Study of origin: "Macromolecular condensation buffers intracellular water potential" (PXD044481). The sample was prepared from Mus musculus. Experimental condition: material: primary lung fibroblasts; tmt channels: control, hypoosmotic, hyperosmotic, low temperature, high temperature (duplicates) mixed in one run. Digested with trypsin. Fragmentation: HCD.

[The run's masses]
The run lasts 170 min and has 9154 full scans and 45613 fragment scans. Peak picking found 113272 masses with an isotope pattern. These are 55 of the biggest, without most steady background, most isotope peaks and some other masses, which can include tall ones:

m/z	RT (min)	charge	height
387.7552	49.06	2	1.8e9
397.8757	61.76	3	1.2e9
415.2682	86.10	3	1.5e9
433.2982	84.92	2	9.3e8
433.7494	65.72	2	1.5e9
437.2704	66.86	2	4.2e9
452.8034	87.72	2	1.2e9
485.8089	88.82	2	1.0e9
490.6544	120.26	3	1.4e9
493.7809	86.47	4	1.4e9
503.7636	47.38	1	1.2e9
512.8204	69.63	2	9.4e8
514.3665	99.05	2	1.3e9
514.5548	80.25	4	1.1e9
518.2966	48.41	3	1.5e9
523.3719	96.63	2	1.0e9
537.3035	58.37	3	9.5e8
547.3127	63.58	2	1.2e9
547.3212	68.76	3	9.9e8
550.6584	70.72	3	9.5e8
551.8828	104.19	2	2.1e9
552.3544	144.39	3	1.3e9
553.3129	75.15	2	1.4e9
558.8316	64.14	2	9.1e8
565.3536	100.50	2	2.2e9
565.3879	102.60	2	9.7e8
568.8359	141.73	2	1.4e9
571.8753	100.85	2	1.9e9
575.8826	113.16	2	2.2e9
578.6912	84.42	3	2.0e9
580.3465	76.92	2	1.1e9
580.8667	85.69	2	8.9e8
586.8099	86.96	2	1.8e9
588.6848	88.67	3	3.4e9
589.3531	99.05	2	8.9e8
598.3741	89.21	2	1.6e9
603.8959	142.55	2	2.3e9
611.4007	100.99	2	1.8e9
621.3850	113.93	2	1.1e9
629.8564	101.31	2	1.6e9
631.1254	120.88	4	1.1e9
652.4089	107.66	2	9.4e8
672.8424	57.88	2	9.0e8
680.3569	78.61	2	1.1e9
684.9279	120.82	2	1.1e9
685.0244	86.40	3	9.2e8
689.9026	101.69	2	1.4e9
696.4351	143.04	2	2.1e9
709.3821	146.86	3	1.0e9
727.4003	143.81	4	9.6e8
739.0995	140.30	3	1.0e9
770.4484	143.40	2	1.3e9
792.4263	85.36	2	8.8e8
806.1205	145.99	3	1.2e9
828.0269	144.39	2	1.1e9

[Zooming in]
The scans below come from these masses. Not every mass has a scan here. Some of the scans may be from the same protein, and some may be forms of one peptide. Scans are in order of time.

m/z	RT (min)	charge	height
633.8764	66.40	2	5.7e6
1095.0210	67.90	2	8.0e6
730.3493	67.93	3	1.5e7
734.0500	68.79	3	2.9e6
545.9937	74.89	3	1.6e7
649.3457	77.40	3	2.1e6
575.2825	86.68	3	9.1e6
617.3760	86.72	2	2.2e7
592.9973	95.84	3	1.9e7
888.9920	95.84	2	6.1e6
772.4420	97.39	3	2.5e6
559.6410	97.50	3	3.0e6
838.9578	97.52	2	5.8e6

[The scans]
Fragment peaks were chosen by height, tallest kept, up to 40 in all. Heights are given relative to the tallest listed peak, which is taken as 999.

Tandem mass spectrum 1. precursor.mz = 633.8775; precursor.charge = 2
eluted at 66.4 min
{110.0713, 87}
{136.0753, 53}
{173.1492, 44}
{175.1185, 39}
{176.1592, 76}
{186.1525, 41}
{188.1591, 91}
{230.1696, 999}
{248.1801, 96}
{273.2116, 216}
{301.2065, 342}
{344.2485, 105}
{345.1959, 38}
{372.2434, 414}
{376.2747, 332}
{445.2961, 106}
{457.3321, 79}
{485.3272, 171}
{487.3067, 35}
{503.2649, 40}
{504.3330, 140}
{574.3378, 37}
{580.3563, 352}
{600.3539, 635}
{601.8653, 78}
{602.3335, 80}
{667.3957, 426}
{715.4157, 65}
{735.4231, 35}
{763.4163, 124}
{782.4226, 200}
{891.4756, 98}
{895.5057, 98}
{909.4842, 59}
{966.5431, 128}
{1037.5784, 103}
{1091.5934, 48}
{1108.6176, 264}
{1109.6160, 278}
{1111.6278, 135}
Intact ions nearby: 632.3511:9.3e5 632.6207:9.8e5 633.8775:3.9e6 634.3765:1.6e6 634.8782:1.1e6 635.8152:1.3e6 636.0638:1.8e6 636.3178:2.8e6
Peak annotations: 376.2747 y1 +K(tmt), 504.3330 y2 +Q, 667.3957 y3 +Y, 782.4226 y4 +D, 895.5057 y5 +I, 966.5431 y6 +A, 301.2065 b1 +(tmt)-A, 372.2434 b2 +A, 485.3272 b3 +I, 600.3539 b4 +D, 763.4163 b5 +Y, 891.4756 b6 +Q, 487.3067 y2-NH3, 273.2116 a1, 344.2485 a2, 457.3321 a3, 735.4231 a5, 136.0753 Imm-Y, 230.1696 tag ion
Leading candidate: (tmt)-AAIDYQK(tmt), high

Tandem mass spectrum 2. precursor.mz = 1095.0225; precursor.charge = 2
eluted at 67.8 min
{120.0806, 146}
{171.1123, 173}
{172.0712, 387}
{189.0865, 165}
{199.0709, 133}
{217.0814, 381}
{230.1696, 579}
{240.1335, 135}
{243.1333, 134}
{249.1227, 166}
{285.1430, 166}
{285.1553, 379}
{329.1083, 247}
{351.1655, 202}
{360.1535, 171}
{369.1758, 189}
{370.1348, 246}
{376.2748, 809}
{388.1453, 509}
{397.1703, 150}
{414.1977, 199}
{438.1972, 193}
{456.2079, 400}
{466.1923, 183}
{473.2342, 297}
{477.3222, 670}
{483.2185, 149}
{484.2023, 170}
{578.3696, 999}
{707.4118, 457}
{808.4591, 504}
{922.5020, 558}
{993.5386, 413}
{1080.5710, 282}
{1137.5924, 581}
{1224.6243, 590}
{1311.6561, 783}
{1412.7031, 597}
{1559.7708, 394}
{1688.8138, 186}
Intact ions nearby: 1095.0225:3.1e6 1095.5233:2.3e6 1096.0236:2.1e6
Peak annotations: 376.2748 y1 +K(tmt), 477.3222 y2 +T, 578.3696 y3 +T, 707.4118 y4 +E, 808.4591 y5 +T, 922.5020 y6 +N, 993.5386 y7 +A, 1080.5710 y8 +S, 1137.5924 y9 +G, 1224.6243 y10 +S, 1311.6561 y11 +S, 1412.7031 y12 +T, 1559.7708 y13 +F, 1688.8138 y14 +E, 217.0814 b2 +SE, 388.1453 b4 +NG, 199.0709 b2-H2O, 370.1348 b4-H2O, 483.2185 b5-H2O, 484.2023 b5-NH3, 189.0865 a2, 360.1535 a4, 171.1123 GL internal, 172.0712 NG internal, 243.1333 LE internal, 249.1227 FT internal, 285.1553 NGL internal, 414.1977 ENGL internal, 120.0806 Imm-F, 230.1696 tag ion
Leading candidate: SENGLEFTSSGSANTETTK(tmt), high

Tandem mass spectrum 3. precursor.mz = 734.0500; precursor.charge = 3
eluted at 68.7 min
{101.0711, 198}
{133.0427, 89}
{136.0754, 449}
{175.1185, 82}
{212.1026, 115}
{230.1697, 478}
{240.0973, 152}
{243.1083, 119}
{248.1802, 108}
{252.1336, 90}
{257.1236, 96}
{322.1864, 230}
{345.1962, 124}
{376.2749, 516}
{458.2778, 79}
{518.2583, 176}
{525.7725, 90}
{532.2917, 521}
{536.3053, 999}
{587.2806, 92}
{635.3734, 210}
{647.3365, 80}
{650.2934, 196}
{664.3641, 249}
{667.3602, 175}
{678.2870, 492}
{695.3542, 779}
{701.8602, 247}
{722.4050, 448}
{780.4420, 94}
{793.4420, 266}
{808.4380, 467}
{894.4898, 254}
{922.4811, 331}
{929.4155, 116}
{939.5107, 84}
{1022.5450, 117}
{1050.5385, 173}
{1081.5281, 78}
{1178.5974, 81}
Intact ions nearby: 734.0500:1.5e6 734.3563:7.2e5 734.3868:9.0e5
Peak annotations: 376.2749 y1 +K(tmt), 536.3053 y2 +C(cam), 635.3734 y3 +V, 722.4050 y4 +S, 793.4420 y5 +A, 894.4898 y6 +T, 1022.5450 y7 +Q, 532.2917 b3 +(tmt)-SSQ, 695.3542 b4 +Y, 808.4380 b5 +L, 922.4811 b6 +N, 1050.5385 b7 +Q, 1178.5974 b8 +Q, 667.3602 a4, 780.4420 a5, 243.1083 NQ internal, 257.1236 QQ internal, 101.0711 Imm-Q, 133.0427 Imm-C(cam), 136.0754 Imm-Y, 230.1697 tag ion
Leading candidate: (tmt)-SSQYLNQQQTASVC(cam)K(tmt), high

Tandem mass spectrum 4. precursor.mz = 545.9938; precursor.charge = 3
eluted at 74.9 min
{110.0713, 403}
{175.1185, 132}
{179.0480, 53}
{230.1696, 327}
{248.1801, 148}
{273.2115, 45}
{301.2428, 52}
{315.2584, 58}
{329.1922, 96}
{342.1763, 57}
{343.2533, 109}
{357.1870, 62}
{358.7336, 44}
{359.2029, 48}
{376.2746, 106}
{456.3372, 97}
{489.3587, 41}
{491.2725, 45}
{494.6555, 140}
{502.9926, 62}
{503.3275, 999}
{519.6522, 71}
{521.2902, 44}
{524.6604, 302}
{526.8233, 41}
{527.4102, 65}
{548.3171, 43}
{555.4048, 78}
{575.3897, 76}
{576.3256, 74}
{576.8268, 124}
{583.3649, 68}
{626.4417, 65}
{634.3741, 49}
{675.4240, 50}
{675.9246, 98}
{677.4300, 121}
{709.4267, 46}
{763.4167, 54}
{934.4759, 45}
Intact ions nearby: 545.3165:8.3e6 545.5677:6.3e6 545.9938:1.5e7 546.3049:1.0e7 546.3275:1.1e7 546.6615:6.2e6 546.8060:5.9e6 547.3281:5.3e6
Peak annotations: 175.1185 y1 +R, 359.2029 y3 +PS, 358.7336 y4²⁺ +K(tmt), 343.2533 b1 +(tmt)-L, 456.3372 b2 +I, 555.4048 b3 +V, 626.4417 b4 +A, 342.1763 y3-NH3, 315.2584 a1, 527.4102 a3, 524.6604 parent-CH4SO³⁺, 230.1696 tag ion
Leading candidate: (tmt)-LIVAM(ox)M(ox)K(tmt)PSR, high

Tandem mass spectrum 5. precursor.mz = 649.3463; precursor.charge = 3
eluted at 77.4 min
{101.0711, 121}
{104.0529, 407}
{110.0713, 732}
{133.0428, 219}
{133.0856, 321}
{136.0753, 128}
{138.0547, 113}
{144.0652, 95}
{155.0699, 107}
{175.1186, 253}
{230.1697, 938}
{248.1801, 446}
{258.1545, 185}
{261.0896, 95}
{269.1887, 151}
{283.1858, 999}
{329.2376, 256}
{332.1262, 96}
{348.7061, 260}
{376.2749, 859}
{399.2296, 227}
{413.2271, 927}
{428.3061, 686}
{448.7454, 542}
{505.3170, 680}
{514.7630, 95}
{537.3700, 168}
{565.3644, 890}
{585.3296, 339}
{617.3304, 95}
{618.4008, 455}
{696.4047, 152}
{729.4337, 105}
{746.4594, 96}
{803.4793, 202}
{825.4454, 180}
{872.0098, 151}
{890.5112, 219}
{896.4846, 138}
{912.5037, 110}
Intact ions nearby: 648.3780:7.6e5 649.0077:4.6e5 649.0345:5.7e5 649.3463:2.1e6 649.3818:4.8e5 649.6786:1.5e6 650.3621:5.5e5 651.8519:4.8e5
Peak annotations: 376.2749 y1 +K(tmt), 505.3170 y2 +E, 618.4008 y3 +L, 746.4594 y4 +Q, 803.4793 y5 +G, 890.5112 y6 +S, 329.2376 b1 +(tmt)-V, 428.3061 b2 +V, 565.3644 b3 +H, 283.1858 b3²⁺, 696.4047 b4 +M, 348.7061 b4²⁺, 825.4454 b5 +E, 413.2271 b5²⁺, 896.4846 b6 +A, 448.7454 b6²⁺, 729.4337 y4-NH3, 537.3700 a3, 261.0896 ME internal, 332.1262 MEA internal, 101.0711 Imm-Q, 104.0529 Imm-M, 110.0713 Imm-H, 133.0428 Imm-C(cam), 230.1697 tag ion
Leading candidate: (tmt)-VVHMEAC(cam)SGQLEK(tmt), high

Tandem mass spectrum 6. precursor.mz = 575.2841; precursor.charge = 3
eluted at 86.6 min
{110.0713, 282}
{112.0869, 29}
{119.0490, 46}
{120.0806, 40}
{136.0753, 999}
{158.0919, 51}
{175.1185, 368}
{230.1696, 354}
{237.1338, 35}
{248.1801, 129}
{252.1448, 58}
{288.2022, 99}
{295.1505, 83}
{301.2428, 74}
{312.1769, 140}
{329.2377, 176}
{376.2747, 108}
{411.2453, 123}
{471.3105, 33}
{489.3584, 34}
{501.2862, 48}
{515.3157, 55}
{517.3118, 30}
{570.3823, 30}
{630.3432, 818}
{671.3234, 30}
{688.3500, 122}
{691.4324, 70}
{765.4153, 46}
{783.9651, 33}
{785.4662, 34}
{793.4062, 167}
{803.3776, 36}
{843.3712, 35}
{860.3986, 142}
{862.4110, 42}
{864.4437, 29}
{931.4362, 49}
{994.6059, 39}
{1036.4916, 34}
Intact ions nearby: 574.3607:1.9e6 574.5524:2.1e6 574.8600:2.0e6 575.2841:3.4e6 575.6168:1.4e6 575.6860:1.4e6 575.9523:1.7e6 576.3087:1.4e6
Peak annotations: 175.1185 y1 +R, 312.1769 y2 +H, 411.2453 y3 +V, 688.3500 y5 +NY, 803.3776 y6 +D, 860.3986 y7 +G, 931.4362 y8 +A, 329.2377 b1 +(tmt)-V, 515.3157 b2 +W, 630.3432 b3 +D, 793.4062 b4 +Y, 864.4437 b5 +A, 1036.4916 b7 +GD, 158.0919 y1-NH3, 295.1505 y2-NH3, 671.3234 y5-NH3, 843.3712 y7-NH3, 301.2428 a1, 765.4153 a4, 237.1338 VH internal, 110.0713 Imm-H, 112.0869 Imm-R-NH3, 136.0753 Imm-Y, 230.1696 tag ion
Leading candidate: (tmt)-VWDYAGDNYVHR, high

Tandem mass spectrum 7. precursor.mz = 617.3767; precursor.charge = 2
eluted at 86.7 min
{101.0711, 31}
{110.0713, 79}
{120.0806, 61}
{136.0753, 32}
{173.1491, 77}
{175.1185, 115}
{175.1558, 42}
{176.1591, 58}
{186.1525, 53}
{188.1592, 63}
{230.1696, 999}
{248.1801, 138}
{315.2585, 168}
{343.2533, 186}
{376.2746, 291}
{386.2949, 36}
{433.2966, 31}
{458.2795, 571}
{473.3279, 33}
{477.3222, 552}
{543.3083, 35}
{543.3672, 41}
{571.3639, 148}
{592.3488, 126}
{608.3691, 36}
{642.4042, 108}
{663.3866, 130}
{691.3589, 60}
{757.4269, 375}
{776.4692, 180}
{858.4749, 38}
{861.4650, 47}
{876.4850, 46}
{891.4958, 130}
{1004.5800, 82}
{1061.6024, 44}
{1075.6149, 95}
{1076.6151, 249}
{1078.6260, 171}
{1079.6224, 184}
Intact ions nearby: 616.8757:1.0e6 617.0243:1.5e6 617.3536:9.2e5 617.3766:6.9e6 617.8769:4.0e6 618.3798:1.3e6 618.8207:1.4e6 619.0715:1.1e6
Peak annotations: 376.2746 y1 +K(tmt), 477.3222 y2 +T, 592.3488 y3 +D, 663.3866 y4 +A, 776.4692 y5 +L, 891.4958 y6 +D, 343.2533 b1 +(tmt)-L, 458.2795 b2 +D, 571.3639 b3 +L, 642.4042 b4 +A, 757.4269 b5 +D, 858.4749 b6 +T, 315.2585 a1, 543.3672 a3, 608.3691 parent-H2O²⁺, 230.1696 tag ion
Leading candidate: (tmt)-LDLADTK(tmt), high

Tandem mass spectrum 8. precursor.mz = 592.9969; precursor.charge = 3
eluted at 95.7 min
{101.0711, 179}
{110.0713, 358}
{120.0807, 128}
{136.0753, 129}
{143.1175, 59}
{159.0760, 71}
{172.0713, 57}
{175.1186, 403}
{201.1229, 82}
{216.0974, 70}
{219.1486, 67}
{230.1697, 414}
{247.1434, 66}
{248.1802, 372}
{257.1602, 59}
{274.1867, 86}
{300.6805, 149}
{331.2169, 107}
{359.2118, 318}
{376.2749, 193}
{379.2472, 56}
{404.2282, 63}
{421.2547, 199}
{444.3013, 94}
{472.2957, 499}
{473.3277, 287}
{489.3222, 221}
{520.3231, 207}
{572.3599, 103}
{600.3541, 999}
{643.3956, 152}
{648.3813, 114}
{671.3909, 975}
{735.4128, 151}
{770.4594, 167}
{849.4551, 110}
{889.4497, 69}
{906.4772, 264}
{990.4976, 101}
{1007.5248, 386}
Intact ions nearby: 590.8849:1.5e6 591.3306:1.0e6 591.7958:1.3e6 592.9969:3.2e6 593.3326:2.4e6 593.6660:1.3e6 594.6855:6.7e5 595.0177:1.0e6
Peak annotations: 175.1186 y1 +R, 274.1867 y2 +V, 421.2547 y3 +F, 520.3231 y4 +V, 648.3813 y5 +Q, 735.4128 y6 +S, 849.4551 y7 +N, 906.4772 y8 +G, 1007.5248 y9 +T, 359.2118 b1 +(tmt)-E, 472.2957 b2 +I, 600.3541 b3 +Q, 671.3909 b4 +A, 770.4594 b5 +V, 257.1602 y2-NH3, 404.2282 y3-NH3, 889.4497 y8-NH3, 990.4976 y9-NH3, 331.2169 a1, 444.3013 a2, 572.3599 a3, 643.3956 a4, 159.0760 TG internal, 172.0713 GN internal, 201.1229 VT internal, 216.0974 SQ internal, 219.1486 VF-CO internal, 247.1434 VF internal, 101.0711 Imm-Q, 120.0807 Imm-F, 230.1697 tag ion
Leading candidate: (tmt)-EIQAVTGNSQVFVR, high

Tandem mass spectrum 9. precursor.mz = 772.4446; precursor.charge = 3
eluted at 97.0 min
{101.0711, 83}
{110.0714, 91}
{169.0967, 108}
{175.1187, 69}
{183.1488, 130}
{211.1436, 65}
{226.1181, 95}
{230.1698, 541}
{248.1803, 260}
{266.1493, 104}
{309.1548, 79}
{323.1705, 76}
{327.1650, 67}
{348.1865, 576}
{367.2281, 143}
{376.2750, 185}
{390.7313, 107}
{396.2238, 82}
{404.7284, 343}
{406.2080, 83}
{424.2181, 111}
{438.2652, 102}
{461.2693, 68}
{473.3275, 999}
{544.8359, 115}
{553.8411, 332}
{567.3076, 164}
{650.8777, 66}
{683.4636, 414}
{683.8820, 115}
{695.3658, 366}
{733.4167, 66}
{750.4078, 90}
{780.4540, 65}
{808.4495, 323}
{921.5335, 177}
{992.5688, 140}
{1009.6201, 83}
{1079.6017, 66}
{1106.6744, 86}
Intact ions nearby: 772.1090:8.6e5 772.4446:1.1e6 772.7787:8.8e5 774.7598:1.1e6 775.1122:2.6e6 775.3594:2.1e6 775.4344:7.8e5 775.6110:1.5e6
Peak annotations: 376.2750 y1 +K(tmt), 473.3275 y2 +P, 683.4636 y4 +PL, 1009.6201 y8, 1106.6744 y9 +P, 553.8411 y9²⁺, 367.2281 b1 +(tmt)-H, 438.2652 b2 +A, 567.3076 b3 +E, 695.3658 b4 +Q, 348.1865 b4²⁺, 808.4495 b5 +L, 404.7284 b5²⁺, 921.5335 b6 +L, 461.2693 b6²⁺, 992.5688 b7 +A, 1079.6017 b8 +S, 544.8359 y9-H2O²⁺, 780.4540 a5, 169.0967 PA internal, 183.1488 PL-CO internal, 211.1436 PL internal, 226.1181 PAG internal, 266.1493 PPA internal, 323.1705 PPAG internal, 327.1650 PAGT internal, 424.2181 PPAGT internal, 101.0711 Imm-Q, 110.0714 Imm-H, 230.1698 tag ion
Leading candidate: (tmt)-HAEQLLASEPPAGTPLPK(tmt) isolated at M+1, high

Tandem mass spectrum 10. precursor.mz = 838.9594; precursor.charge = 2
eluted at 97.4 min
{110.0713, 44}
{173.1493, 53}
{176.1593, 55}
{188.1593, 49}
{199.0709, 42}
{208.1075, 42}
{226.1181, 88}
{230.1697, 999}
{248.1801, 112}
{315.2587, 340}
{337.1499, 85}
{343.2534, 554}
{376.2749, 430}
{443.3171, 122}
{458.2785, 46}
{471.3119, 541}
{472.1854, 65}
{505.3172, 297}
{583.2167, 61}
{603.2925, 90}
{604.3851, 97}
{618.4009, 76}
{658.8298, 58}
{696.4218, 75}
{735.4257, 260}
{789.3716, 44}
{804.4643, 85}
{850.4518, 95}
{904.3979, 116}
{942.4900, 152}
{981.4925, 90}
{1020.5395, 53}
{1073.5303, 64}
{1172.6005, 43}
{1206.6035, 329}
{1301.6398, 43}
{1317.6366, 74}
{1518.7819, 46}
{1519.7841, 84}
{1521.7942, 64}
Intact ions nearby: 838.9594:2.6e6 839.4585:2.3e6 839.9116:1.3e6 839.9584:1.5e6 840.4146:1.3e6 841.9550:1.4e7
Peak annotations: 376.2749 y1 +K(tmt), 505.3172 y2 +E, 604.3851 y3 +V, 735.4257 y4 +M, 850.4518 y5 +D, 981.4925 y6 +M, 1206.6035 y8 +PQ, 343.2534 b1 +(tmt)-I, 471.3119 b2 +Q, 696.4218 b4 +PQ, 942.4900 b6 +MD, 1073.5303 b7 +M, 1172.6005 b8 +V, 1301.6398 b9 +E, 1317.6366 y9-NH3, 658.8298 y9-H2O²⁺, 315.2587 a1, 443.3171 a2, 226.1181 QP internal, 472.1854 PQMD internal, 230.1697 tag ion
Leading candidate: (tmt)-IQPQMDMVEK(tmt), high

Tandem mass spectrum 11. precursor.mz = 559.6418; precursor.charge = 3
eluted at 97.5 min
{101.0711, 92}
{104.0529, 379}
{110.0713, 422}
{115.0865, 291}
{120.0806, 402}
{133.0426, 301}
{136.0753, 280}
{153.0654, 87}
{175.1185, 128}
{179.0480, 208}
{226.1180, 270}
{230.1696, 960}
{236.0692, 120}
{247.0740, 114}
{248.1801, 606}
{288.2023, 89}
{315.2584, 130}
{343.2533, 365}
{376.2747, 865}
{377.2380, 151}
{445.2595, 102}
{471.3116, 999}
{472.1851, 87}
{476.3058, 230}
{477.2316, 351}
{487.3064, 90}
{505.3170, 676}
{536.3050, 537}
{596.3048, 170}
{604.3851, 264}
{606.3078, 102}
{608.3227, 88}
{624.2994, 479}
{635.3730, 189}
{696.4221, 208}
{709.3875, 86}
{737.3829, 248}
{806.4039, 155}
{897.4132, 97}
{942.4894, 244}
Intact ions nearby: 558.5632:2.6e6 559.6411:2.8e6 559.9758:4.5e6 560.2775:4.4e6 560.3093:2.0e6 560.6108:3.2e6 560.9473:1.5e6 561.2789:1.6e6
The same neutral mass as scan 10, at another charge and at about the same time. Recurring here: scan 10's b1, b2, b4, b6, y1, y2 and y3.
Peak annotations: 376.2747 y1 +K(tmt), 505.3170 y2 +E, 604.3851 y3 +V, 343.2533 b1 +(tmt)-I, 471.3116 b2 +Q, 696.4221 b4 +PQ, 942.4894 b6 +MD, 487.3064 y2-H2O, 315.2584 a1, 472.1851 PQMD internal, 101.0711 Imm-Q, 104.0529 Imm-M, 230.1696 tag ion
Leading candidate: (tmt)-IQPQMDMVEK(tmt), high

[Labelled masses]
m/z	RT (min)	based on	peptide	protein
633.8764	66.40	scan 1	(tmt)-AAIDYQK(tmt)	Mat2a
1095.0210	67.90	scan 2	SENGLEFTSSGSANTETTK(tmt)	Vdac1
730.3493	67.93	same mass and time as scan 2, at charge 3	SENGLEFTSSGSANTETTK(tmt)	Vdac1
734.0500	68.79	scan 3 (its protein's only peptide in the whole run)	(tmt)-SSQYLNQQQTASVC(cam)K(tmt)	Parg (rests on one peptide)
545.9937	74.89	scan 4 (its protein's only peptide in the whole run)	(tmt)-LIVAM(ox)M(ox)K(tmt)PSR	Anxa5 (rests on one peptide)
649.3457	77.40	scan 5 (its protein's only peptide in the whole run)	(tmt)-VVHMEAC(cam)SGQLEK(tmt)	Efcab7 (rests on one peptide)
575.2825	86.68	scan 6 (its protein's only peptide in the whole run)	(tmt)-VWDYAGDNYVHR	Brap (rests on one peptide)
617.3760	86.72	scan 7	(tmt)-LDLADTK(tmt)	Rdh11
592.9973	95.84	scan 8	(tmt)-EIQAVTGNSQVFVR	Rdh11
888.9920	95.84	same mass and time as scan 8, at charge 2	(tmt)-EIQAVTGNSQVFVR	Rdh11
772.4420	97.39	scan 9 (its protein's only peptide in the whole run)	(tmt)-HAEQLLASEPPAGTPLPK(tmt) isolated at M+1	Parg (rests on one peptide)
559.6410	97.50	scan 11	(tmt)-IQPQMDMVEK(tmt)	Fn3krp
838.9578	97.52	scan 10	(tmt)-IQPQMDMVEK(tmt)	Fn3krp

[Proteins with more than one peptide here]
- Scans 3 and 9: 2 peptides of Poly(ADP-ribose) glycohydrolase (Parg, O88622). These scans cover residues 140-154 and 161-178 of its 969 residues.
- Scans 7 and 8: 2 peptides of Retinol dehydrogenase 11 (Rdh11, Q9QYF1). These scans cover residues 81-94 and 96-102 of its 316 residues.